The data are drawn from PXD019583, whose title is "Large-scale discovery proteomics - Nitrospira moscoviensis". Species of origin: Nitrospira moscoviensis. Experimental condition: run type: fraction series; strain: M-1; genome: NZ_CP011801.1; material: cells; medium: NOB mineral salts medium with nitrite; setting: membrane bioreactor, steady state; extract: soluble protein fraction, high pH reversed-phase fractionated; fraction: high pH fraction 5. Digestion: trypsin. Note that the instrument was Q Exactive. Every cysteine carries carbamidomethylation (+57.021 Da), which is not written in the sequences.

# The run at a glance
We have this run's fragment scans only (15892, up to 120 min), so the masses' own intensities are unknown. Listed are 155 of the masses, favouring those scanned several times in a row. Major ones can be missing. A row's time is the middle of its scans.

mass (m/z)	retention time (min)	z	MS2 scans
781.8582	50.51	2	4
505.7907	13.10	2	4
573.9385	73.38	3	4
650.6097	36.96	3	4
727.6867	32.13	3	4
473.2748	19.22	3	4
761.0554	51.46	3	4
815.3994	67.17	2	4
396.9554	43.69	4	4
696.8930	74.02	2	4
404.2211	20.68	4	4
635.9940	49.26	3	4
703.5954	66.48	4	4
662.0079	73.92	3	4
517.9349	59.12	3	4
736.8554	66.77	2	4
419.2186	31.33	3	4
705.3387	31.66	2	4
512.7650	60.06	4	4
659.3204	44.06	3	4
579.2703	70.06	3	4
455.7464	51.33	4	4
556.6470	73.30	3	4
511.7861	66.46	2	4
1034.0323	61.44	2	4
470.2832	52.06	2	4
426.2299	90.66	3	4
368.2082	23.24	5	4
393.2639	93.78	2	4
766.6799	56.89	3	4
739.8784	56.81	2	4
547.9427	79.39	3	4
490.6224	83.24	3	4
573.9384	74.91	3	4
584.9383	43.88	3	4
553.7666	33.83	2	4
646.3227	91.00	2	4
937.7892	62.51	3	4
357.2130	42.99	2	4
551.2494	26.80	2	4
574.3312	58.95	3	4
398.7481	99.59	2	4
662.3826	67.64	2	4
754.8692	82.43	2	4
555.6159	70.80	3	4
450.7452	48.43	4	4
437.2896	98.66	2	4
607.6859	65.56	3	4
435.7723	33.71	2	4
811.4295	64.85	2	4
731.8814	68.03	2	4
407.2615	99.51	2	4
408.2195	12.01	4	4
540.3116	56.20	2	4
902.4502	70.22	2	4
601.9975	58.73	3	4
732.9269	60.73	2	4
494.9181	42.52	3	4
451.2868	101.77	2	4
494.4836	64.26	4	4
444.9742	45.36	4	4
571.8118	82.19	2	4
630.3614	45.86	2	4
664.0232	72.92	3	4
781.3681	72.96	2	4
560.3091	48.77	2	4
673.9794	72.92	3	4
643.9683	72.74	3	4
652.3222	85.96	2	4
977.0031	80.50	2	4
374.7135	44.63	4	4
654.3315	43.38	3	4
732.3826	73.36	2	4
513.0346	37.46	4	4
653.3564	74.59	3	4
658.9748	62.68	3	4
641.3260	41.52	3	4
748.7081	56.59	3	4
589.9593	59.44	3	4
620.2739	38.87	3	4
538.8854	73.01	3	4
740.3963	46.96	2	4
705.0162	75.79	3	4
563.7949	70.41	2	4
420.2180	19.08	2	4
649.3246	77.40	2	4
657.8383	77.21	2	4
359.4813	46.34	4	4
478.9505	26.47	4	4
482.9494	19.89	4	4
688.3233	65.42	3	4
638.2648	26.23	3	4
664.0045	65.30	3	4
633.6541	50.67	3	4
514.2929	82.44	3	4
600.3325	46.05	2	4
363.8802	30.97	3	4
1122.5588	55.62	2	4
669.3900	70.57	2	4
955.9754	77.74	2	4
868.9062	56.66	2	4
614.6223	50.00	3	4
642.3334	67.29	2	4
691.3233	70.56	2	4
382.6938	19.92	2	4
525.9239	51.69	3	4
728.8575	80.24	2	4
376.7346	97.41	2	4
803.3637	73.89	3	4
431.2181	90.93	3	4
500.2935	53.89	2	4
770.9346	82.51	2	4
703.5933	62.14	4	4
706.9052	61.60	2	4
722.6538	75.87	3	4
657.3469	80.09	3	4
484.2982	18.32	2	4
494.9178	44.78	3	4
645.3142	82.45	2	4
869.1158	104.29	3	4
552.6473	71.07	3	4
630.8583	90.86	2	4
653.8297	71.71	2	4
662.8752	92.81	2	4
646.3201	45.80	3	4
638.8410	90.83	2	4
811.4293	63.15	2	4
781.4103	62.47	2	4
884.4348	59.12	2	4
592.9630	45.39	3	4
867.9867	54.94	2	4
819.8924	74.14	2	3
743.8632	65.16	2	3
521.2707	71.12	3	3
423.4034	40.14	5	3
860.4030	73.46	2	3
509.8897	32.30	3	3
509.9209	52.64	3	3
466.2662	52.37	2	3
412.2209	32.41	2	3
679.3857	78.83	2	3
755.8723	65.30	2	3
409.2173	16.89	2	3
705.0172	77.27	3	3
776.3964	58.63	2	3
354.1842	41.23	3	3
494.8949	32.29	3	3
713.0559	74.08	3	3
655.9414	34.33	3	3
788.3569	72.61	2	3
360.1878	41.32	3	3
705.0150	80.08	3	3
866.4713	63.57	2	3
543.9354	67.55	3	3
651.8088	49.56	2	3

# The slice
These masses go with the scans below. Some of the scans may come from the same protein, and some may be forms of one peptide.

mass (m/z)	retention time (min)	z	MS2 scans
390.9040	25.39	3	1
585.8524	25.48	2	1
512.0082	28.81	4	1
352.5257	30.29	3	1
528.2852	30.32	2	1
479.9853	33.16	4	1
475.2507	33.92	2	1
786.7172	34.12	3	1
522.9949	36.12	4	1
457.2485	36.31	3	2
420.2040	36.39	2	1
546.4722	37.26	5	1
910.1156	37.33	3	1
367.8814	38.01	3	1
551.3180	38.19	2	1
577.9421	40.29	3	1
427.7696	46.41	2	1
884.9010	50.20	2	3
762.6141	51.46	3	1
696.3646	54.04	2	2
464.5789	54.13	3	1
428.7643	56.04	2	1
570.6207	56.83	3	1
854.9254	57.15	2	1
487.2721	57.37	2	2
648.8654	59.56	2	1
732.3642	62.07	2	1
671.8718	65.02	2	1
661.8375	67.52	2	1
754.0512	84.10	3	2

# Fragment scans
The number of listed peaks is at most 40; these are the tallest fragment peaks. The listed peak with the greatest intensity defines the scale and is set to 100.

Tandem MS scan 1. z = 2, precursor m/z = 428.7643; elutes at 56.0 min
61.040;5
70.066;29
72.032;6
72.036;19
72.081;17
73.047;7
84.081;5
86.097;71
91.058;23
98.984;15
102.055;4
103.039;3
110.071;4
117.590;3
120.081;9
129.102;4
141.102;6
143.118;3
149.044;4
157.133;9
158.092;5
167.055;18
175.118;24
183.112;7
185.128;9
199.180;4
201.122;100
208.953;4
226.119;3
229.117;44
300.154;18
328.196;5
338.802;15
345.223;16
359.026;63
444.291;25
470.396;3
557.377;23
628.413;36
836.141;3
Call: DLALVGIR [near certain, 99%]
Assigned peaks:
61.040;5 = ?
70.066;29 = ?
72.032;6 = ?
72.036;19 = ?
72.081;17 = Imm-V
73.047;7 = ?
84.081;5 = ?
86.097;71 = Imm-L/I
91.058;23 = ?
98.984;15 = ?
102.055;4 = ?
103.039;3 = ?
110.071;4 = ?
117.590;3 = ?
120.081;9 = ?
129.102;4 = ?
141.102;6 = ?
143.118;3 = ?
149.044;4 = ?
157.133;9 = LA-CO internal
158.092;5 = y1-NH3
167.055;18 = ?
175.118;24 = y1
183.112;7 = ?
185.128;9 = LA internal
199.180;4 = ?
201.122;100 = a2
208.953;4 = ?
226.119;3 = ?
229.117;44 = b2
300.154;18 = b3
328.196;5 = y3-NH3
338.802;15 = ?
345.223;16 = y3
359.026;63 = ?
444.291;25 = y4
470.396;3 = ?
557.377;23 = y5
628.413;36 = y6
836.141;3 = ?

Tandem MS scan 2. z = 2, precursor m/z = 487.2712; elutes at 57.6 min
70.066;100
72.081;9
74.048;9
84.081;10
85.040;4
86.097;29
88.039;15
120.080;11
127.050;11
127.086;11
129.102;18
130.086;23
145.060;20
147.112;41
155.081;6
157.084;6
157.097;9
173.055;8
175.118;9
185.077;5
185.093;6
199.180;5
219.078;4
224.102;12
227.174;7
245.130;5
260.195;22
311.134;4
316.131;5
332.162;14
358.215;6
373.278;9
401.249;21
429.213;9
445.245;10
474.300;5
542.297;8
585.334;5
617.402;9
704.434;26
Call: DGPSMLLIK [near certain, 99%]
Assigned peaks:
70.066;100 = Imm-P
72.081;9 = ?
74.048;9 = ?
84.081;10 = Imm-K-NH3
85.040;4 = ?
86.097;29 = Imm-L/I
88.039;15 = a1
120.080;11 = ?
127.050;11 = ?
127.086;11 = GP-CO internal
129.102;18 = y1-H2O
130.086;23 = y1-NH3
145.060;20 = a2
147.112;41 = y1
155.081;6 = GP internal
157.084;6 = ?
157.097;9 = PS-CO internal
173.055;8 = b2
175.118;9 = ?
185.077;5 = ?
185.093;6 = PS internal
199.180;5 = LL-CO internal
219.078;4 = SM internal
224.102;12 = ?
227.174;7 = LL internal
245.130;5 = ML internal
260.195;22 = y2
311.134;4 = ?
316.131;5 = PSM internal
332.162;14 = SML internal
358.215;6 = MLL internal
373.278;9 = y3
401.249;21 = y7(2+)
429.213;9 = PSML internal
445.245;10 = SMLL internal
474.300;5 = ?
542.297;8 = PSMLL internal
585.334;5 = ?
617.402;9 = y5
704.434;26 = y6

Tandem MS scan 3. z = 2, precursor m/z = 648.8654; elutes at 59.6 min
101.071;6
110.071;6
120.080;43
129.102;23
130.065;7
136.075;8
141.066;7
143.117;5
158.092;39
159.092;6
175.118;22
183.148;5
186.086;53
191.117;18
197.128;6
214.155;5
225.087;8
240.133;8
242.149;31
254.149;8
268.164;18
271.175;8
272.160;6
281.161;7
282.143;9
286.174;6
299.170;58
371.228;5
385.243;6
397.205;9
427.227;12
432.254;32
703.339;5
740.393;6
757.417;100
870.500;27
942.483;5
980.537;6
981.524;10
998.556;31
Call: NAIQIPIDAVSR [near certain, 99%]
Assigned peaks:
101.071;6 = Imm-Q
110.071;6 = ?
120.080;43 = ?
129.102;23 = ?
130.065;7 = ?
136.075;8 = ?
141.066;7 = ?
143.117;5 = ?
158.092;39 = a2
159.092;6 = ?
175.118;22 = y1
183.148;5 = ?
186.086;53 = b2
191.117;18 = ?
197.128;6 = ?
214.155;5 = IQ-CO internal
225.087;8 = ?
240.133;8 = ?
242.149;31 = IQ internal
254.149;8 = ?
268.164;18 = ?
271.175;8 = a3
272.160;6 = ?
281.161;7 = b3-H2O
282.143;9 = b3-NH3
286.174;6 = ?
299.170;58 = b3
371.228;5 = ?
385.243;6 = ?
397.205;9 = PIDA internal
427.227;12 = b4
432.254;32 = y4
703.339;5 = ?
740.393;6 = y7-NH3
757.417;100 = y7
870.500;27 = y8
942.483;5 = ?
980.537;6 = ?
981.524;10 = y9-NH3
998.556;31 = y9

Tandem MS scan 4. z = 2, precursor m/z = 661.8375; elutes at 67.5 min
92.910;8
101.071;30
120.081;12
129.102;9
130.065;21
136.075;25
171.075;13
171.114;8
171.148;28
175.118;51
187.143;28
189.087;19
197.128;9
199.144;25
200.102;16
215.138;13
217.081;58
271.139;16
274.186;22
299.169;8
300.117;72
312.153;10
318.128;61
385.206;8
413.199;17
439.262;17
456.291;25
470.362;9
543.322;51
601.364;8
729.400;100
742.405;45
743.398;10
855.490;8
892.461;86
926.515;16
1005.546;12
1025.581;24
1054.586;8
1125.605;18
Call: TDTLYWSPALR [near certain, 99%]
Assigned peaks:
92.910;8 = ?
101.071;30 = ?
120.081;12 = ?
129.102;9 = ?
130.065;21 = ?
136.075;25 = Imm-Y
171.075;13 = ?
171.114;8 = ?
171.148;28 = ?
175.118;51 = y1
187.143;28 = TL-CO internal
189.087;19 = a2
197.128;9 = TL-H2O internal
199.144;25 = ?
200.102;16 = ?
215.138;13 = TL internal
217.081;58 = b2
271.139;16 = ?
274.186;22 = ?
299.169;8 = ?
300.117;72 = b3-H2O
312.153;10 = ?
318.128;61 = b3
385.206;8 = ?
413.199;17 = b4-H2O
439.262;17 = y4-NH3
456.291;25 = y4
470.362;9 = ?
543.322;51 = y5
601.364;8 = ?
729.400;100 = y6
742.405;45 = ?
743.398;10 = ?
855.490;8 = ?
892.461;86 = y7
926.515;16 = ?
1005.546;12 = y8
1025.581;24 = ?
1054.586;8 = ?
1125.605;18 = ?

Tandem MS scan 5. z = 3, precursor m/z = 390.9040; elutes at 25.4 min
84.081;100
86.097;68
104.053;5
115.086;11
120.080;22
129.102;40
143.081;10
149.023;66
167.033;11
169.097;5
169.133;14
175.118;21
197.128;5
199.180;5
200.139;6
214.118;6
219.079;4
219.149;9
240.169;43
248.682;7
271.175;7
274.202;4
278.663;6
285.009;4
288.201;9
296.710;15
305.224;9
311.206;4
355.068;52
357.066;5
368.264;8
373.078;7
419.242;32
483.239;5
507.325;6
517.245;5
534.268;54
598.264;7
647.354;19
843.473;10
Call: KAKPVIDMIR [near certain, 99%]
Assigned peaks:
84.081;100 = Imm-K-NH3
86.097;68 = Imm-L/I
104.053;5 = Imm-M
115.086;11 = ?
120.080;22 = ?
129.102;40 = ?
143.081;10 = ?
149.023;66 = ?
167.033;11 = ?
169.097;5 = ?
169.133;14 = ?
175.118;21 = y1
197.128;5 = ?
199.180;5 = ?
200.139;6 = b2
214.118;6 = ?
219.079;4 = ?
219.149;9 = ?
240.169;43 = ?
248.682;7 = ?
271.175;7 = y2-NH3
274.202;4 = ?
278.663;6 = ?
285.009;4 = ?
288.201;9 = y2
296.710;15 = ?
305.224;9 = ?
311.206;4 = b3-NH3
355.068;52 = ?
357.066;5 = ?
368.264;8 = ?
373.078;7 = ?
419.242;32 = y3
483.239;5 = ?
507.325;6 = b5-NH3
517.245;5 = y4-NH3
534.268;54 = y4
598.264;7 = ?
647.354;19 = y5
843.473;10 = y7

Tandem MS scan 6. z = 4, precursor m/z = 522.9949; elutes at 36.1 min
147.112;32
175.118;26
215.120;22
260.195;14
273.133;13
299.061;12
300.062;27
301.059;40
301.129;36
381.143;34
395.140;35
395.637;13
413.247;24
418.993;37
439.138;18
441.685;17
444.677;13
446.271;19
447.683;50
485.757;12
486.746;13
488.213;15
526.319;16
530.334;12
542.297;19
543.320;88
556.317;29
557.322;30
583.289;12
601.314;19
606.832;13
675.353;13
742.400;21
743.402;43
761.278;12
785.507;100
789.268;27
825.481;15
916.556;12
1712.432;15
Call: CEGHQ[Ammonia-loss]GHVFNDGPKPTGLR [long shot, 35%]
Assigned peaks:
147.112;32 = ?
175.118;26 = y1
215.120;22 = ?
260.195;14 = ?
273.133;13 = ?
299.061;12 = ?
300.062;27 = ?
301.059;40 = ?
301.129;36 = ?
381.143;34 = ?
395.140;35 = b7(2+)
395.637;13 = ?
413.247;24 = y8(2+)
418.993;37 = ?
439.138;18 = ?
441.685;17 = ?
444.677;13 = b8(2+)
446.271;19 = y4
447.683;50 = ?
485.757;12 = ?
486.746;13 = ?
488.213;15 = ?
526.319;16 = ?
530.334;12 = ?
542.297;19 = ?
543.320;88 = y5
556.317;29 = ?
557.322;30 = ?
583.289;12 = ?
601.314;19 = y11(2+)
606.832;13 = ?
675.353;13 = ?
742.400;21 = ?
743.402;43 = ?
761.278;12 = a7
785.507;100 = ?
789.268;27 = b7
825.481;15 = y8
916.556;12 = ?
1712.432;15 = ?

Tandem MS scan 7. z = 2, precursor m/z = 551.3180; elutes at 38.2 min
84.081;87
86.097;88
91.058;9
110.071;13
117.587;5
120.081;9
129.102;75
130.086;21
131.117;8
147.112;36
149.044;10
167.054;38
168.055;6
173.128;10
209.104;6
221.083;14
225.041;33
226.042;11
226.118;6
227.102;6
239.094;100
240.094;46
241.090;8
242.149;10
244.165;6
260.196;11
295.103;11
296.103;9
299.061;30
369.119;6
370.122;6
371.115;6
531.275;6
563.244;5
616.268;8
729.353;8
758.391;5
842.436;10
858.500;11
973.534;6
Call: KDGPSMLLIK [near certain, 99%]
Assigned peaks:
84.081;87 = Imm-K-NH3
86.097;88 = Imm-L/I
91.058;9 = ?
110.071;13 = ?
117.587;5 = ?
120.081;9 = ?
129.102;75 = y1-H2O
130.086;21 = y1-NH3
131.117;8 = ?
147.112;36 = y1
149.044;10 = ?
167.054;38 = ?
168.055;6 = ?
173.128;10 = ?
209.104;6 = ?
221.083;14 = ?
225.041;33 = ?
226.042;11 = ?
226.118;6 = b2-H2O
227.102;6 = b2-NH3
239.094;100 = ?
240.094;46 = ?
241.090;8 = ?
242.149;10 = ?
244.165;6 = ?
260.196;11 = y2
295.103;11 = ?
296.103;9 = ?
299.061;30 = ?
369.119;6 = ?
370.122;6 = ?
371.115;6 = ?
531.275;6 = ?
563.244;5 = ?
616.268;8 = b6
729.353;8 = b7
758.391;5 = ?
842.436;10 = b8
858.500;11 = y8
973.534;6 = y9

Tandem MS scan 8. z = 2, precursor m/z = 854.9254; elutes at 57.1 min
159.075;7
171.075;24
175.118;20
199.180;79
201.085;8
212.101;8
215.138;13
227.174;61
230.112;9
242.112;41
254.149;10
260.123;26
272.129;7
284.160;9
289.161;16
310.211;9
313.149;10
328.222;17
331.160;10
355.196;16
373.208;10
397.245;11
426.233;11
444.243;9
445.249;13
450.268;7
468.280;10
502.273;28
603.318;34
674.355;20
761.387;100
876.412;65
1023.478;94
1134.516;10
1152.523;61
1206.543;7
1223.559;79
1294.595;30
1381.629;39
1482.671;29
Call: LLTSAAEFDSATGGVNR [near certain, 99%]
Assigned peaks:
159.075;7 = SA internal
171.075;24 = ?
175.118;20 = y1
199.180;79 = a2
201.085;8 = AE internal
212.101;8 = SAA-H2O internal
215.138;13 = LT internal
227.174;61 = b2
230.112;9 = SAA internal
242.112;41 = TSA-H2O internal
254.149;10 = ?
260.123;26 = TSA internal
272.129;7 = ?
284.160;9 = ?
289.161;16 = y2
310.211;9 = b3-H2O
313.149;10 = ?
328.222;17 = b3
331.160;10 = TSAA internal
355.196;16 = ?
373.208;10 = LTSA internal
397.245;11 = b4-H2O
426.233;11 = ?
444.243;9 = ?
445.249;13 = y4
450.268;7 = ?
468.280;10 = b5-H2O
502.273;28 = y5
603.318;34 = y6
674.355;20 = y7
761.387;100 = y8
876.412;65 = y9
1023.478;94 = y10
1134.516;10 = y11-H2O
1152.523;61 = y11
1206.543;7 = y12-NH3
1223.559;79 = y12
1294.595;30 = y13
1381.629;39 = y14
1482.671;29 = y15

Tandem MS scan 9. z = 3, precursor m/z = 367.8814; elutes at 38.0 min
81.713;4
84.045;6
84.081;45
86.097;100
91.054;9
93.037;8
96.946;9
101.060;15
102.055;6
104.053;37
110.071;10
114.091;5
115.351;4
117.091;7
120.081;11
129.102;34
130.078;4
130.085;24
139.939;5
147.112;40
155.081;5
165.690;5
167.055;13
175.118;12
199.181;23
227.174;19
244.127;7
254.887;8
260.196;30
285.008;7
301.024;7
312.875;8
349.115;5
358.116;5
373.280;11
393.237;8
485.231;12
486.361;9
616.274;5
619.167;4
Same neutral mass as scan 7, at another charge and at about the same time. Shared peaks include scan 7's b6, y1 and y2.
Call: KDGPSMLLIK [near certain, 99%]
Assigned peaks:
81.713;4 = ?
84.045;6 = ?
84.081;45 = Imm-K-NH3
86.097;100 = Imm-L/I
91.054;9 = ?
93.037;8 = ?
96.946;9 = ?
101.060;15 = ?
102.055;6 = ?
104.053;37 = Imm-M
110.071;10 = ?
114.091;5 = ?
115.351;4 = ?
117.091;7 = ?
120.081;11 = ?
129.102;34 = y1-H2O
130.078;4 = ?
130.085;24 = y1-NH3
139.939;5 = ?
147.112;40 = y1
155.081;5 = GP internal
165.690;5 = ?
167.055;13 = ?
175.118;12 = ?
199.181;23 = LL-CO internal
227.174;19 = LL internal
244.127;7 = b2
254.887;8 = ?
260.196;30 = y2
285.008;7 = ?
301.024;7 = ?
312.875;8 = ?
349.115;5 = ?
358.116;5 = ?
373.280;11 = y3
393.237;8 = ?
485.231;12 = b5
486.361;9 = y4
616.274;5 = b6
619.167;4 = ?

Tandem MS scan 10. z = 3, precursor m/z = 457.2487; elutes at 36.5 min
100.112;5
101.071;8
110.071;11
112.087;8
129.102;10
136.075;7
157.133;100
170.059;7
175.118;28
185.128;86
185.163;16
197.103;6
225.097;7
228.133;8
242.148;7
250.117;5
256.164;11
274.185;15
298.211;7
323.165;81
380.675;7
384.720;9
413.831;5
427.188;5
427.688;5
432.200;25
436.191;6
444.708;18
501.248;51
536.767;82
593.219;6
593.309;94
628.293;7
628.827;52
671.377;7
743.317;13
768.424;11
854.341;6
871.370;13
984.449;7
Call: LALALQDGRPCR [near certain, 99%]
Assigned peaks:
100.112;5 = ?
101.071;8 = Imm-Q
110.071;11 = ?
112.087;8 = Imm-R-NH3
129.102;10 = ?
136.075;7 = ?
157.133;100 = a2
170.059;7 = ?
175.118;28 = y1
185.128;86 = b2
185.163;16 = ?
197.103;6 = ?
225.097;7 = ?
228.133;8 = ?
242.148;7 = LQ internal
250.117;5 = ?
256.164;11 = ALA internal
274.185;15 = ?
298.211;7 = b3
323.165;81 = y5(2+)
380.675;7 = y6(2+)
384.720;9 = ?
413.831;5 = ?
427.188;5 = ?
427.688;5 = ?
432.200;25 = y3
436.191;6 = y7-NH3(2+)
444.708;18 = y7(2+)
501.248;51 = y8(2+)
536.767;82 = y9(2+)
593.219;6 = ?
593.309;94 = y10(2+)
628.293;7 = y5-NH3
628.827;52 = y11(2+)
671.377;7 = ?
743.317;13 = y6-NH3
768.424;11 = ?
854.341;6 = ?
871.370;13 = ?
984.449;7 = ?

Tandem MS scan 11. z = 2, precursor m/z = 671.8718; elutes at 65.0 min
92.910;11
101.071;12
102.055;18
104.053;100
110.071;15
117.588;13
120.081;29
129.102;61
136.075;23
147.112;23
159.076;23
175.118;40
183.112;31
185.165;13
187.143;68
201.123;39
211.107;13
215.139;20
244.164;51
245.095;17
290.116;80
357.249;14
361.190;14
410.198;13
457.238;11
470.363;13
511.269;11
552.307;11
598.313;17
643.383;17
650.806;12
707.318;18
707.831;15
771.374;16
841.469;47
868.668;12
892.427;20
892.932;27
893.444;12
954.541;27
Call: TGMVLGLEGGALPK [very likely, 90%]
Assigned peaks:
92.910;11 = ?
101.071;12 = ?
102.055;18 = Imm-E
104.053;100 = Imm-M
110.071;15 = ?
117.588;13 = ?
120.081;29 = ?
129.102;61 = y1-H2O
136.075;23 = ?
147.112;23 = y1
159.076;23 = b2
175.118;40 = ?
183.112;31 = ?
185.165;13 = ?
187.143;68 = ?
201.123;39 = ?
211.107;13 = ?
215.139;20 = ?
244.164;51 = y2
245.095;17 = ?
290.116;80 = b3
357.249;14 = y3
361.190;14 = ?
410.198;13 = ?
457.238;11 = ?
470.363;13 = ?
511.269;11 = ?
552.307;11 = ?
598.313;17 = ?
643.383;17 = ?
650.806;12 = ?
707.318;18 = ?
707.831;15 = ?
771.374;16 = ?
841.469;47 = y9
868.668;12 = ?
892.427;20 = ?
892.932;27 = ?
893.444;12 = ?
954.541;27 = ?

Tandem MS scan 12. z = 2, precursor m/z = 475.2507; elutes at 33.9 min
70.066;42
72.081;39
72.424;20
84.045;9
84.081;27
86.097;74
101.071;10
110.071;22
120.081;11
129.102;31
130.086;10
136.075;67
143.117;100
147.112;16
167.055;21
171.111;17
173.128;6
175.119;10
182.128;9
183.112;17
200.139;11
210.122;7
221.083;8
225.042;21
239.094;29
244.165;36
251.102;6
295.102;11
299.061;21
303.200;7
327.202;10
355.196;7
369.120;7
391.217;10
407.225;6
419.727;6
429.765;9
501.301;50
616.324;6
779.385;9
Call: GLYDPTGVK [near certain, 99%]
Assigned peaks:
70.066;42 = Imm-P
72.081;39 = Imm-V
72.424;20 = ?
84.045;9 = ?
84.081;27 = Imm-K-NH3
86.097;74 = Imm-L/I
101.071;10 = ?
110.071;22 = ?
120.081;11 = ?
129.102;31 = y1-H2O
130.086;10 = y1-NH3
136.075;67 = Imm-Y
143.117;100 = a2
147.112;16 = y1
167.055;21 = ?
171.111;17 = b2
173.128;6 = ?
175.119;10 = ?
182.128;9 = ?
183.112;17 = ?
200.139;11 = ?
210.122;7 = ?
221.083;8 = ?
225.042;21 = ?
239.094;29 = ?
244.165;36 = ?
251.102;6 = ?
295.102;11 = ?
299.061;21 = ?
303.200;7 = y3
327.202;10 = ?
355.196;7 = PTGV internal
369.120;7 = ?
391.217;10 = ?
407.225;6 = ?
419.727;6 = ?
429.765;9 = ?
501.301;50 = y5
616.324;6 = y6
779.385;9 = y7

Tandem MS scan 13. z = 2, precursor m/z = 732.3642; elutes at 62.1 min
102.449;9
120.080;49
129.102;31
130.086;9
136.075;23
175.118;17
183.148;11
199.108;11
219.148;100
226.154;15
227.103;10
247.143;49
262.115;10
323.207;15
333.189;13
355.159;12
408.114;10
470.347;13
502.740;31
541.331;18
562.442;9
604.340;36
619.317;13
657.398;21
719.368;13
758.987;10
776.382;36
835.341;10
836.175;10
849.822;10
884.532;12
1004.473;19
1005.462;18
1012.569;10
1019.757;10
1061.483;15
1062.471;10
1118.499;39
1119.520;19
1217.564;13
Call: FVVGGPMGDTGLTGR [near certain, 99%]
Assigned peaks:
102.449;9 = ?
120.080;49 = Imm-F
129.102;31 = ?
130.086;9 = ?
136.075;23 = ?
175.118;17 = y1
183.148;11 = ?
199.108;11 = ?
219.148;100 = a2
226.154;15 = ?
227.103;10 = ?
247.143;49 = b2
262.115;10 = ?
323.207;15 = ?
333.189;13 = y3
355.159;12 = ?
408.114;10 = ?
470.347;13 = ?
502.740;31 = y10(2+)
541.331;18 = ?
562.442;9 = ?
604.340;36 = y6
619.317;13 = ?
657.398;21 = ?
719.368;13 = y7
758.987;10 = ?
776.382;36 = y8
835.341;10 = ?
836.175;10 = ?
849.822;10 = ?
884.532;12 = ?
1004.473;19 = y10
1005.462;18 = ?
1012.569;10 = ?
1019.757;10 = ?
1061.483;15 = y11
1062.471;10 = ?
1118.499;39 = y12
1119.520;19 = ?
1217.564;13 = y13

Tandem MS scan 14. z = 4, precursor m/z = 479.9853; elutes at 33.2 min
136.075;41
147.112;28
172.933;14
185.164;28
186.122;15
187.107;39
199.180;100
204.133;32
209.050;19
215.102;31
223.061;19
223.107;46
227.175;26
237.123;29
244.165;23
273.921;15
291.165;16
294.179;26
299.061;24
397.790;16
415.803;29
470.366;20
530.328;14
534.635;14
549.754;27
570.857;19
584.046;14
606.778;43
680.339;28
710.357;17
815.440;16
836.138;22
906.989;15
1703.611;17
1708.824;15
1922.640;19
Call: IIVDTYGGHGSHGGGAFSGK [very likely, 90%]
Assigned peaks:
136.075;41 = Imm-Y
147.112;28 = y1
172.933;14 = ?
185.164;28 = ?
186.122;15 = y2-H2O
187.107;39 = y2-NH3
199.180;100 = a2
204.133;32 = y2
209.050;19 = ?
215.102;31 = VD internal
223.061;19 = ?
223.107;46 = ?
227.175;26 = b2
237.123;29 = ?
244.165;23 = ?
273.921;15 = ?
291.165;16 = y3
294.179;26 = ?
299.061;24 = ?
397.790;16 = ?
415.803;29 = ?
470.366;20 = ?
530.328;14 = ?
534.635;14 = ?
549.754;27 = y12(2+)
570.857;19 = ?
584.046;14 = ?
606.778;43 = y14(2+)
680.339;28 = y8
710.357;17 = ?
815.440;16 = ?
836.138;22 = ?
906.989;15 = ?
1703.611;17 = ?
1708.824;15 = ?
1922.640;19 = ?

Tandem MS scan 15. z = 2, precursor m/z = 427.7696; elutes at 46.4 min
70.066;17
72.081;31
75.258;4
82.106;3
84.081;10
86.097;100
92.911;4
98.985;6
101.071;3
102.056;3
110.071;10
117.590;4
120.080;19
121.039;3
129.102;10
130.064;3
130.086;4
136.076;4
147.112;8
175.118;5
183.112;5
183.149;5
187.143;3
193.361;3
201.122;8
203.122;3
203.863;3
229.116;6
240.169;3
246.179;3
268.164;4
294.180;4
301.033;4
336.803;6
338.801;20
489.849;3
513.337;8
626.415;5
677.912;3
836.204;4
Call: IDIGPIVK [near certain, 98%]
Assigned peaks:
70.066;17 = Imm-P
72.081;31 = Imm-V
75.258;4 = ?
82.106;3 = ?
84.081;10 = Imm-K-NH3
86.097;100 = Imm-L/I
92.911;4 = ?
98.985;6 = ?
101.071;3 = ?
102.056;3 = ?
110.071;10 = ?
117.590;4 = ?
120.080;19 = ?
121.039;3 = ?
129.102;10 = y1-H2O
130.064;3 = ?
130.086;4 = y1-NH3
136.076;4 = ?
147.112;8 = y1
175.118;5 = ?
183.112;5 = ?
183.149;5 = ?
187.143;3 = ?
193.361;3 = ?
201.122;8 = a2
203.122;3 = ?
203.863;3 = ?
229.116;6 = b2
240.169;3 = ?
246.179;3 = y2
268.164;4 = IGP internal
294.180;4 = ?
301.033;4 = ?
336.803;6 = ?
338.801;20 = ?
489.849;3 = ?
513.337;8 = y5
626.415;5 = y6
677.912;3 = ?
836.204;4 = ?

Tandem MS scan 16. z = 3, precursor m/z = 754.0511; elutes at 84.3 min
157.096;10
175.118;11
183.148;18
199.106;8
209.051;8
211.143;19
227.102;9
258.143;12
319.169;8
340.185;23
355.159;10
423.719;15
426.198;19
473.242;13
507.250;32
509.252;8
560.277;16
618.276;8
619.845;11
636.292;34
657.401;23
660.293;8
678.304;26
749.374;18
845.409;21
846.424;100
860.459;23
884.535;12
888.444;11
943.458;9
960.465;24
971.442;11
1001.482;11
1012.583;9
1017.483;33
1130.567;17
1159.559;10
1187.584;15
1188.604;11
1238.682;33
Call: KDGTEFPLEIGLNPLETSSGR [near certain, 99%]
Assigned peaks:
157.096;10 = ?
175.118;11 = y1
183.148;18 = PL-CO internal
199.106;8 = ?
209.051;8 = ?
211.143;19 = PL internal
227.102;9 = b2-NH3
258.143;12 = ?
319.169;8 = y3
340.185;23 = PLE internal
355.159;10 = ?
423.719;15 = y8(2+)
426.198;19 = ?
473.242;13 = ?
507.250;32 = y5
509.252;8 = b9(2+)
560.277;16 = ?
618.276;8 = y6-H2O
619.845;11 = ?
636.292;34 = y6
657.401;23 = ?
660.293;8 = b6-H2O
678.304;26 = b6
749.374;18 = y7
845.409;21 = ?
846.424;100 = y8
860.459;23 = ?
884.535;12 = ?
888.444;11 = b8
943.458;9 = ?
960.465;24 = y9
971.442;11 = ?
1001.482;11 = ?
1012.583;9 = ?
1017.483;33 = b9
1130.567;17 = b10
1159.559;10 = ?
1187.584;15 = b11
1188.604;11 = ?
1238.682;33 = ?

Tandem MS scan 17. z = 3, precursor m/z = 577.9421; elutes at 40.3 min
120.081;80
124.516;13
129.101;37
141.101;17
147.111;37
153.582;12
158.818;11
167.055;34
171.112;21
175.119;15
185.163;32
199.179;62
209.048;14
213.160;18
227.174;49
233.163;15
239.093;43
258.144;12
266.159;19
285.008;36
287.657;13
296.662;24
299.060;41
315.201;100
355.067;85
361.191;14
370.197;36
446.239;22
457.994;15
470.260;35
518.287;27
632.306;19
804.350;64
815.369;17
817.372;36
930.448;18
Call: HKPSSMFLGDADMPAK [very likely, 90%]
Assigned peaks:
120.081;80 = Imm-F
124.516;13 = ?
129.101;37 = y1-H2O
141.101;17 = ?
147.111;37 = y1
153.582;12 = ?
158.818;11 = ?
167.055;34 = ?
171.112;21 = ?
175.119;15 = ?
185.163;32 = ?
199.179;62 = ?
209.048;14 = ?
213.160;18 = ?
227.174;49 = ?
233.163;15 = ?
239.093;43 = ?
258.144;12 = ?
266.159;19 = b2
285.008;36 = ?
287.657;13 = ?
296.662;24 = ?
299.060;41 = ?
315.201;100 = y3
355.067;85 = ?
361.191;14 = ?
370.197;36 = ?
446.239;22 = y4
457.994;15 = ?
470.260;35 = ?
518.287;27 = ?
632.306;19 = y6
804.350;64 = y8
815.369;17 = ?
817.372;36 = ?
930.448;18 = ?

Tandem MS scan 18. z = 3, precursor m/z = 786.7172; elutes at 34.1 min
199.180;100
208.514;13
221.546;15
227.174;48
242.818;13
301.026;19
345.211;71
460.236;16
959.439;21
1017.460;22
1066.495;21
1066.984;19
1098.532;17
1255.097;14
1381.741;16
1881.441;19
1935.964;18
Call: IIVDTYGGHGSHGGGAFSGKDPTK [toss-up, 60%]
Assigned peaks:
199.180;100 = a2
208.514;13 = ?
221.546;15 = ?
227.174;48 = b2
242.818;13 = ?
301.026;19 = ?
345.211;71 = y3
460.236;16 = y4
959.439;21 = y20(2+)
1017.460;22 = ?
1066.495;21 = y22(2+)
1066.984;19 = ?
1098.532;17 = ?
1255.097;14 = ?
1381.741;16 = ?
1881.441;19 = ?
1935.964;18 = ?

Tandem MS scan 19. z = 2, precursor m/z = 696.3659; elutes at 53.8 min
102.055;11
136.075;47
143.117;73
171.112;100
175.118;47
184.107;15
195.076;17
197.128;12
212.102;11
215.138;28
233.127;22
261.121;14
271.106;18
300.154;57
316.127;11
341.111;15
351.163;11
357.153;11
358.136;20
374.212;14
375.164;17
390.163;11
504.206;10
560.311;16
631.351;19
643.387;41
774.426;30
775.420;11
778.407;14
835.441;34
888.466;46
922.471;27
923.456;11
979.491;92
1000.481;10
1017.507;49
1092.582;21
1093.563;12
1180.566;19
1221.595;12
Call: AVEIGSGFASVAQR [near certain, 99%]
Assigned peaks:
102.055;11 = Imm-E
136.075;47 = ?
143.117;73 = a2
171.112;100 = b2
175.118;47 = y1
184.107;15 = ?
195.076;17 = ?
197.128;12 = ?
212.102;11 = ?
215.138;28 = ?
233.127;22 = ?
261.121;14 = ?
271.106;18 = ?
300.154;57 = b3
316.127;11 = ?
341.111;15 = ?
351.163;11 = ?
357.153;11 = ?
358.136;20 = ?
374.212;14 = y3
375.164;17 = ?
390.163;11 = ?
504.206;10 = ?
560.311;16 = y5
631.351;19 = y6
643.387;41 = ?
774.426;30 = ?
775.420;11 = ?
778.407;14 = y7
835.441;34 = y8
888.466;46 = ?
922.471;27 = y9
923.456;11 = ?
979.491;92 = y10
1000.481;10 = ?
1017.507;49 = ?
1092.582;21 = y11
1093.563;12 = ?
1180.566;19 = ?
1221.595;12 = ?
Likely interfering peptide: NPYENMGAQLVR (2+, m/z 696.34): 212.102 -> b2, 375.164 -> b3, 504.206 -> b4, 643.387 -> y6, 774.426 -> y7, 888.466 -> y8, 1017.507 -> y9, 1180.566 -> y10

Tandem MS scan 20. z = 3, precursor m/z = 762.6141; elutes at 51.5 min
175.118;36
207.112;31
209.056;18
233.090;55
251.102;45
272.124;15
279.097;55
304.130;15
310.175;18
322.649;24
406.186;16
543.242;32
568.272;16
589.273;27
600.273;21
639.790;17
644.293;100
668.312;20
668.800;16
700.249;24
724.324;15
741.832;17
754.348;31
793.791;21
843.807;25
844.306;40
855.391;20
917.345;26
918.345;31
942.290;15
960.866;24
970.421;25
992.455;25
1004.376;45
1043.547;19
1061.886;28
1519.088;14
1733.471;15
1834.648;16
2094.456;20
Call: no peptide assigned

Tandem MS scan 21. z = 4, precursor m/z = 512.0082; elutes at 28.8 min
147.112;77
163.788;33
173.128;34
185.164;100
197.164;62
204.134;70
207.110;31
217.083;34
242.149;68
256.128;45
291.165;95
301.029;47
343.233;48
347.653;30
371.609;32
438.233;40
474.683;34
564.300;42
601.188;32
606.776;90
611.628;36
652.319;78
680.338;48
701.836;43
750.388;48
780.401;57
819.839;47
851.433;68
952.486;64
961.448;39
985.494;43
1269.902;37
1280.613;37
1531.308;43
Relative to scan 14, this peptide measures about 128.09 Da heavier. Shared peaks include scan 14's y1, y2, y3, y8 and y14(2+).
Call: KIIVDTYGGHGSHGGGAFSGK [very likely, 90%]
Assigned peaks:
147.112;77 = y1
163.788;33 = ?
173.128;34 = ?
185.164;100 = ?
197.164;62 = ?
204.134;70 = y2
207.110;31 = ?
217.083;34 = ?
242.149;68 = ?
256.128;45 = ?
291.165;95 = y3
301.029;47 = ?
343.233;48 = ?
347.653;30 = ?
371.609;32 = ?
438.233;40 = y4
474.683;34 = ?
564.300;42 = ?
601.188;32 = ?
606.776;90 = y14(2+)
611.628;36 = ?
652.319;78 = ?
680.338;48 = y8
701.836;43 = ?
750.388;48 = ?
780.401;57 = ?
819.839;47 = ?
851.433;68 = ?
952.486;64 = ?
961.448;39 = y11
985.494;43 = ?
1269.902;37 = ?
1280.613;37 = ?
1531.308;43 = ?

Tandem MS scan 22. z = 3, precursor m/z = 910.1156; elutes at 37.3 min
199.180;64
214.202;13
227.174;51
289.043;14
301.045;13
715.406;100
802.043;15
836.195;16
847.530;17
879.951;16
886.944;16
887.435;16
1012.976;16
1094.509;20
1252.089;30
Call: IIVDTYGGHGSHGGGAFSGKDPTKVDR [toss-up, 60%]
Assigned peaks:
199.180;64 = a2
214.202;13 = ?
227.174;51 = b2
289.043;14 = ?
301.045;13 = ?
715.406;100 = y6
802.043;15 = ?
836.195;16 = ?
847.530;17 = ?
879.951;16 = ?
886.944;16 = y18(2+)
887.435;16 = ?
1012.976;16 = ?
1094.509;20 = ?
1252.089;30 = ?

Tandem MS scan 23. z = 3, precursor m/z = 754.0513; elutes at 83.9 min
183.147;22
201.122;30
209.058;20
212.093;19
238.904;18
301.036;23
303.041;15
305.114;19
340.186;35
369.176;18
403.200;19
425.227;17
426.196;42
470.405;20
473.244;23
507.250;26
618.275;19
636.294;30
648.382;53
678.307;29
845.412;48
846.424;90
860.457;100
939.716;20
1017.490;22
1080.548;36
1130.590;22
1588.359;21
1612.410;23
Same precursor as scan 16 and at about the same time. Recurring here: that scan's b6, b9, y5, y6 and y8.
Call: KDGTEFPLEIGLNPLETSSGR [very likely, 90%]
Assigned peaks:
183.147;22 = ?
201.122;30 = ?
209.058;20 = ?
212.093;19 = ?
238.904;18 = ?
301.036;23 = ?
303.041;15 = ?
305.114;19 = ?
340.186;35 = PLE internal
369.176;18 = ?
403.200;19 = ?
425.227;17 = ?
426.196;42 = ?
470.405;20 = ?
473.244;23 = ?
507.250;26 = y5
618.275;19 = y6-H2O
636.294;30 = y6
648.382;53 = ?
678.307;29 = b6
845.412;48 = ?
846.424;90 = y8
860.457;100 = ?
939.716;20 = ?
1017.490;22 = b9
1080.548;36 = ?
1130.590;22 = ?
1588.359;21 = ?
1612.410;23 = ?

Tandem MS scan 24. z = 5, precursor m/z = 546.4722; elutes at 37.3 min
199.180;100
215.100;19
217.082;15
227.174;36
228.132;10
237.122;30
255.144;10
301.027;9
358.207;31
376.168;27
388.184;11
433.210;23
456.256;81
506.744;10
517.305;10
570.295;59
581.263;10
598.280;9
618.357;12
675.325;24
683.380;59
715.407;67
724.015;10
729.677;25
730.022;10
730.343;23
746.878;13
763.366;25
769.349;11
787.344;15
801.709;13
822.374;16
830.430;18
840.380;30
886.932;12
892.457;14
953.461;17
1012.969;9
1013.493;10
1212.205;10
Call: IIVDTYGGHGSHGGGAFSGKDPTKVDR [very likely, 90%]
Assigned peaks:
199.180;100 = a2
215.100;19 = VD internal
217.082;15 = DT internal
227.174;36 = b2
228.132;10 = ?
237.122;30 = ?
255.144;10 = ?
301.027;9 = ?
358.207;31 = y6(2+)
376.168;27 = ?
388.184;11 = ?
433.210;23 = ?
456.256;81 = ?
506.744;10 = ?
517.305;10 = y4
570.295;59 = ?
581.263;10 = ?
598.280;9 = ?
618.357;12 = y5
675.325;24 = y21(3+)
683.380;59 = ?
715.407;67 = y6
724.015;10 = ?
729.677;25 = y22(3+)
730.022;10 = ?
730.343;23 = ?
746.878;13 = ?
763.366;25 = y23(3+)
769.349;11 = ?
787.344;15 = ?
801.709;13 = y24(3+)
822.374;16 = ?
830.430;18 = y7
840.380;30 = ?
886.932;12 = y18(2+)
892.457;14 = ?
953.461;17 = ?
1012.969;9 = ?
1013.493;10 = b10
1212.205;10 = ?
Likely interfering peptide: EGKGDGPAGAILNPSPR (3+, m/z 545.95): 456.256 -> y4, 570.295 -> y5, 683.380 -> y6, 840.380 -> b10, 953.461 -> b11

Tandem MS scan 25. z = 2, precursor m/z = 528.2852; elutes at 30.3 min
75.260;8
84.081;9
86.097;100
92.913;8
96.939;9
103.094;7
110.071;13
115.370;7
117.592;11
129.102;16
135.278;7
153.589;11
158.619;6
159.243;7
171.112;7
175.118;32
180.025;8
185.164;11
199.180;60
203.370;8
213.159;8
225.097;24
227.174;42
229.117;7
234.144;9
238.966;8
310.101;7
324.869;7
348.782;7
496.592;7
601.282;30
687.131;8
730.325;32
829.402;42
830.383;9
Call: LLVEAMSHR [near certain, 99%]
Assigned peaks:
75.260;8 = ?
84.081;9 = ?
86.097;100 = Imm-L/I
92.913;8 = ?
96.939;9 = ?
103.094;7 = ?
110.071;13 = Imm-H
115.370;7 = ?
117.592;11 = ?
129.102;16 = ?
135.278;7 = ?
153.589;11 = ?
158.619;6 = ?
159.243;7 = ?
171.112;7 = ?
175.118;32 = y1
180.025;8 = ?
185.164;11 = LV-CO internal
199.180;60 = a2
203.370;8 = ?
213.159;8 = LV internal
225.097;24 = SH internal
227.174;42 = b2
229.117;7 = VE internal
234.144;9 = ?
238.966;8 = ?
310.101;7 = ?
324.869;7 = ?
348.782;7 = ?
496.592;7 = ?
601.282;30 = y5
687.131;8 = ?
730.325;32 = y6
829.402;42 = y7
830.383;9 = ?

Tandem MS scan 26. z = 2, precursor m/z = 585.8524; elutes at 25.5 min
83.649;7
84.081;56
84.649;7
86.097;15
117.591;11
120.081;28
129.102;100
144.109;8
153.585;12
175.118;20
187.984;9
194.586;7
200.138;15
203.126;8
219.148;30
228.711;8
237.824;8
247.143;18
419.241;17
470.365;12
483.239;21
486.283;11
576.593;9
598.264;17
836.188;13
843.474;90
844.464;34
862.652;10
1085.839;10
The same neutral mass as scan 5, at another charge and at about the same time. The peaks in common include that scan's b2, y1, y3 and y7.
Call: KAKPVIDMIR [very likely, 90%]
Assigned peaks:
83.649;7 = ?
84.081;56 = Imm-K-NH3
84.649;7 = ?
86.097;15 = Imm-L/I
117.591;11 = ?
120.081;28 = ?
129.102;100 = ?
144.109;8 = ?
153.585;12 = ?
175.118;20 = y1
187.984;9 = ?
194.586;7 = ?
200.138;15 = b2
203.126;8 = ?
219.148;30 = ?
228.711;8 = ?
237.824;8 = ?
247.143;18 = ?
419.241;17 = y3
470.365;12 = ?
483.239;21 = ?
486.283;11 = y8(2+)
576.593;9 = ?
598.264;17 = ?
836.188;13 = ?
843.474;90 = y7
844.464;34 = ?
862.652;10 = ?
1085.839;10 = ?

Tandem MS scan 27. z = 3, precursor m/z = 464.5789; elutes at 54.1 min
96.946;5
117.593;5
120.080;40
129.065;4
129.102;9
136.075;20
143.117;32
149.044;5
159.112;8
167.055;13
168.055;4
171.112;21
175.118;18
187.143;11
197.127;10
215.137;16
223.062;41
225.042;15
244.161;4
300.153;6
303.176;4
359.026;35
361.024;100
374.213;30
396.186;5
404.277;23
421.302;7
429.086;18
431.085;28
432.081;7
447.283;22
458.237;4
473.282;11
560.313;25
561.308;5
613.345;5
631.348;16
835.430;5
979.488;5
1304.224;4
The same neutral mass as scan 19, at another charge and at about the same time. Shared peaks include that scan's b2, b3, y1, y3, y5, y6, y8 and y10.
Call: AVEIGSGFASVAQR [near certain, 99%]
Assigned peaks:
96.946;5 = ?
117.593;5 = ?
120.080;40 = Imm-F
129.065;4 = ?
129.102;9 = ?
136.075;20 = ?
143.117;32 = a2
149.044;5 = ?
159.112;8 = ?
167.055;13 = ?
168.055;4 = ?
171.112;21 = b2
175.118;18 = y1
187.143;11 = ?
197.127;10 = ?
215.137;16 = ?
223.062;41 = ?
225.042;15 = ?
244.161;4 = ?
300.153;6 = b3
303.176;4 = y2
359.026;35 = ?
361.024;100 = ?
374.213;30 = y3
396.186;5 = ?
404.277;23 = ?
421.302;7 = ?
429.086;18 = ?
431.085;28 = ?
432.081;7 = ?
447.283;22 = ?
458.237;4 = ?
473.282;11 = y4
560.313;25 = y5
561.308;5 = ?
613.345;5 = ?
631.348;16 = y6
835.430;5 = y8
979.488;5 = y10
1304.224;4 = ?

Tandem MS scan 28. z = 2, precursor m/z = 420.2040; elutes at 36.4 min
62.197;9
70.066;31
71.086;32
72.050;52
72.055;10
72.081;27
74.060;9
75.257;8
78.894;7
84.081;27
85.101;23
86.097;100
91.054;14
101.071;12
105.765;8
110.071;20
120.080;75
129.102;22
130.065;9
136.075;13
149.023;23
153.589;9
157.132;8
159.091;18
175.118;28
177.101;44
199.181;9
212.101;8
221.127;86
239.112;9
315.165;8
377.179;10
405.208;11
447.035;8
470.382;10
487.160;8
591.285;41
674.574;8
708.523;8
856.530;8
Call: FTPGFDR [long shot, 35%]
Assigned peaks:
62.197;9 = ?
70.066;31 = Imm-P
71.086;32 = ?
72.050;52 = ?
72.055;10 = ?
72.081;27 = ?
74.060;9 = Imm-T
75.257;8 = ?
78.894;7 = ?
84.081;27 = ?
85.101;23 = ?
86.097;100 = ?
91.054;14 = ?
101.071;12 = ?
105.765;8 = ?
110.071;20 = ?
120.080;75 = Imm-F
129.102;22 = ?
130.065;9 = ?
136.075;13 = ?
149.023;23 = ?
153.589;9 = ?
157.132;8 = ?
159.091;18 = ?
175.118;28 = y1
177.101;44 = ?
199.181;9 = ?
212.101;8 = ?
221.127;86 = a2
239.112;9 = y4-NH3(2+)
315.165;8 = ?
377.179;10 = ?
405.208;11 = ?
447.035;8 = ?
470.382;10 = ?
487.160;8 = ?
591.285;41 = y5
674.574;8 = ?
708.523;8 = ?
856.530;8 = ?

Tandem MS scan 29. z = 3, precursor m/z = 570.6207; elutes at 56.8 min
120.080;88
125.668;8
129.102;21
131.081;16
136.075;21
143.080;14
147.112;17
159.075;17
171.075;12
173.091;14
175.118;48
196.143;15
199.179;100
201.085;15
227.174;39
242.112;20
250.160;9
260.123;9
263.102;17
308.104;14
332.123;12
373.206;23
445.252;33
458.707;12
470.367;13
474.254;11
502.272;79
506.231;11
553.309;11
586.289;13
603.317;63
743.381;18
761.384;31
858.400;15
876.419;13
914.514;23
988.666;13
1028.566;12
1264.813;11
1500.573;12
Call: LLTSAAEFDSATGGVNR selected as M+1 [very likely, 90%]
Assigned peaks:
120.080;88 = Imm-F
125.668;8 = ?
129.102;21 = ?
131.081;16 = SA-CO internal
136.075;21 = ?
143.080;14 = AA internal
147.112;17 = ?
159.075;17 = SA internal
171.075;12 = ?
173.091;14 = AT internal
175.118;48 = y1
196.143;15 = ?
199.179;100 = a2
201.085;15 = AE internal
227.174;39 = b2
242.112;20 = TSA-H2O internal
250.160;9 = ?
260.123;9 = TSA internal
263.102;17 = FD internal
308.104;14 = ?
332.123;12 = ?
373.206;23 = LTSA internal
445.252;33 = y4
458.707;12 = ?
470.367;13 = ?
474.254;11 = ?
502.272;79 = y5
506.231;11 = ?
553.309;11 = ?
586.289;13 = y6-NH3
603.317;63 = y6
743.381;18 = y8-H2O
761.384;31 = y8
858.400;15 = y9-H2O
876.419;13 = y9
914.514;23 = ?
988.666;13 = ?
1028.566;12 = ?
1264.813;11 = ?
1500.573;12 = ?

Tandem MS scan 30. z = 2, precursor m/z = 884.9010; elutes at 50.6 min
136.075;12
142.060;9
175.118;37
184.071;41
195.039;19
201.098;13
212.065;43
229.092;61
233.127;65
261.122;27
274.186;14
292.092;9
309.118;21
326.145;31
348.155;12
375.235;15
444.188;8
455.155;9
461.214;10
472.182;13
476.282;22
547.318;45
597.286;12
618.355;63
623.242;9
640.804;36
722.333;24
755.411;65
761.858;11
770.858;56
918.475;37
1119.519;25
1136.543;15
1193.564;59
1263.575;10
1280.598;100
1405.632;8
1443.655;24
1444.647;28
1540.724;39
Call: no reliable match

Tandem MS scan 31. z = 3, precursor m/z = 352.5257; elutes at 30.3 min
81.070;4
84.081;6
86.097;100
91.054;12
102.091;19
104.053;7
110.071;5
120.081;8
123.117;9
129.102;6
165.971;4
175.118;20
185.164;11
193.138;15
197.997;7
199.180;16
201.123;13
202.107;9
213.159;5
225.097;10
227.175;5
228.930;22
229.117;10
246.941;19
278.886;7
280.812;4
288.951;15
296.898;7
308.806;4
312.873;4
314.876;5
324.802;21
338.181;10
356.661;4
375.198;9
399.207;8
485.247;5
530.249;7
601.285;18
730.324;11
The same neutral mass as scan 25, in a different charge state and at about the same time. Recurring here: scan 25's b2, y1, y5 and y6.
Call: LLVEAMSHR [near certain, 99%]
Assigned peaks:
81.070;4 = ?
84.081;6 = ?
86.097;100 = Imm-L/I
91.054;12 = ?
102.091;19 = ?
104.053;7 = Imm-M
110.071;5 = Imm-H
120.081;8 = ?
123.117;9 = ?
129.102;6 = ?
165.971;4 = ?
175.118;20 = y1
185.164;11 = LV-CO internal
193.138;15 = ?
197.997;7 = ?
199.180;16 = a2
201.123;13 = VE-CO internal
202.107;9 = ?
213.159;5 = LV internal
225.097;10 = SH internal
227.175;5 = b2
228.930;22 = ?
229.117;10 = VE internal
246.941;19 = ?
278.886;7 = ?
280.812;4 = ?
288.951;15 = ?
296.898;7 = ?
308.806;4 = ?
312.873;4 = ?
314.876;5 = ?
324.802;21 = ?
338.181;10 = ?
356.661;4 = y6-H2O(2+)
375.198;9 = ?
399.207;8 = y3
485.247;5 = ?
530.249;7 = y4
601.285;18 = y5
730.324;11 = y6

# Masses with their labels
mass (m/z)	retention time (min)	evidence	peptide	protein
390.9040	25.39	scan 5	KAKPVIDMIR	rplV
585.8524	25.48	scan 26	KAKPVIDMIR	rplV
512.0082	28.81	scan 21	KIIVDTYGGHGSHGGGAFSGK	metK
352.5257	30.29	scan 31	LLVEAMSHR	Epimerase family protein YfcH (A0A0K2G6U5)
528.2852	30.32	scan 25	LLVEAMSHR	Epimerase family protein YfcH (A0A0K2G6U5)
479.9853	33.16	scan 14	IIVDTYGGHGSHGGGAFSGK	metK
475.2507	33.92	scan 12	GLYDPTGVK	metK
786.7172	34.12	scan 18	IIVDTYGGHGSHGGGAFSGKDPTK (uncertain)	metK, if the peptide is right
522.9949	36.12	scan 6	CEGHQ[Ammonia-loss]GHVFNDGPKPTGLR (only a guess)	msrB, if the peptide is right
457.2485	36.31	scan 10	LALALQDGRPCR	histidine kinase (A0A0K2G6N9)
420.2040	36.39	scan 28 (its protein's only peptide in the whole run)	FTPGFDR (only a guess)	forB, if the peptide is right (rests on one peptide)
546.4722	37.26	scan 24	IIVDTYGGHGSHGGGAFSGKDPTKVDR	metK
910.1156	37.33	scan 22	IIVDTYGGHGSHGGGAFSGKDPTKVDR (uncertain)	metK, if the peptide is right
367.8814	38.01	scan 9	KDGPSMLLIK	comE
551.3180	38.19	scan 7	KDGPSMLLIK	comE
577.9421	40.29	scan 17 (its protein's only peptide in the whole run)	HKPSSMFLGDADMPAK	Rieske iron-sulfur protein (A0A0K2GIW0) (rests on one peptide)
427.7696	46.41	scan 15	IDIGPIVK	msrB
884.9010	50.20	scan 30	unassigned	-
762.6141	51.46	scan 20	unassigned	-
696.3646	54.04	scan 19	AVEIGSGFASVAQR	aroC
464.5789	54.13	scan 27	AVEIGSGFASVAQR	aroC
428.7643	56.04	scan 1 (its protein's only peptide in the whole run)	DLALVGIR	pyrR (rests on one peptide)
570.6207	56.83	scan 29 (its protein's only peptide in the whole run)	LLTSAAEFDSATGGVNR selected as M+1	Putative Proteasome, beta subunit (A0A0K2G8F0) (rests on one peptide)
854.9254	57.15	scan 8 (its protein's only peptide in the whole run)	LLTSAAEFDSATGGVNR	Putative Proteasome, beta subunit (A0A0K2G8F0) (rests on one peptide)
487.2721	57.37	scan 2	DGPSMLLIK	comE
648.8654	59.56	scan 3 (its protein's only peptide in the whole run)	NAIQIPIDAVSR	Putative Acriflavine resistance protein acrA (A0A0K2G7T2) (rests on one peptide)
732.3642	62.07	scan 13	FVVGGPMGDTGLTGR	metK
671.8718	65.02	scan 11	TGMVLGLEGGALPK	Epimerase family protein YfcH (A0A0K2G6U5)
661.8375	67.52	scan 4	TDTLYWSPALR	histidine kinase (A0A0K2G6N9)
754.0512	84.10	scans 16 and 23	KDGTEFPLEIGLNPLETSSGR	histidine kinase (A0A0K2G6N9)

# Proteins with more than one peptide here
- Scans 2, 7 and 9: 2 peptides of Sulfopyruvate decarboxylase, beta subunit (comE, A0A0K2G7V5). These scans cover residues 156-165 of its 192 residues.
- Scans 4, 10, 16 and 23: 3 peptides of histidine kinase (NITMOv2_0173, A0A0K2G6N9). These scans cover residues 94-105, 380-400 and 444-454 of its 956 residues.
- Scans 11, 25 and 31: 2 peptides of Epimerase family protein YfcH (NITMOv2_0139, A0A0K2G6U5). These scans cover residues 99-107 and 168-181 of its 309 residues.
- Scans 12, 13, 14, 21 and 24: 5 peptides of S-adenosylmethionine synthase (metK, A0A0K2G880). These scans cover residues 211-219 and 228-270 of its 382 residues. Scans 18 and 22 may belong here too.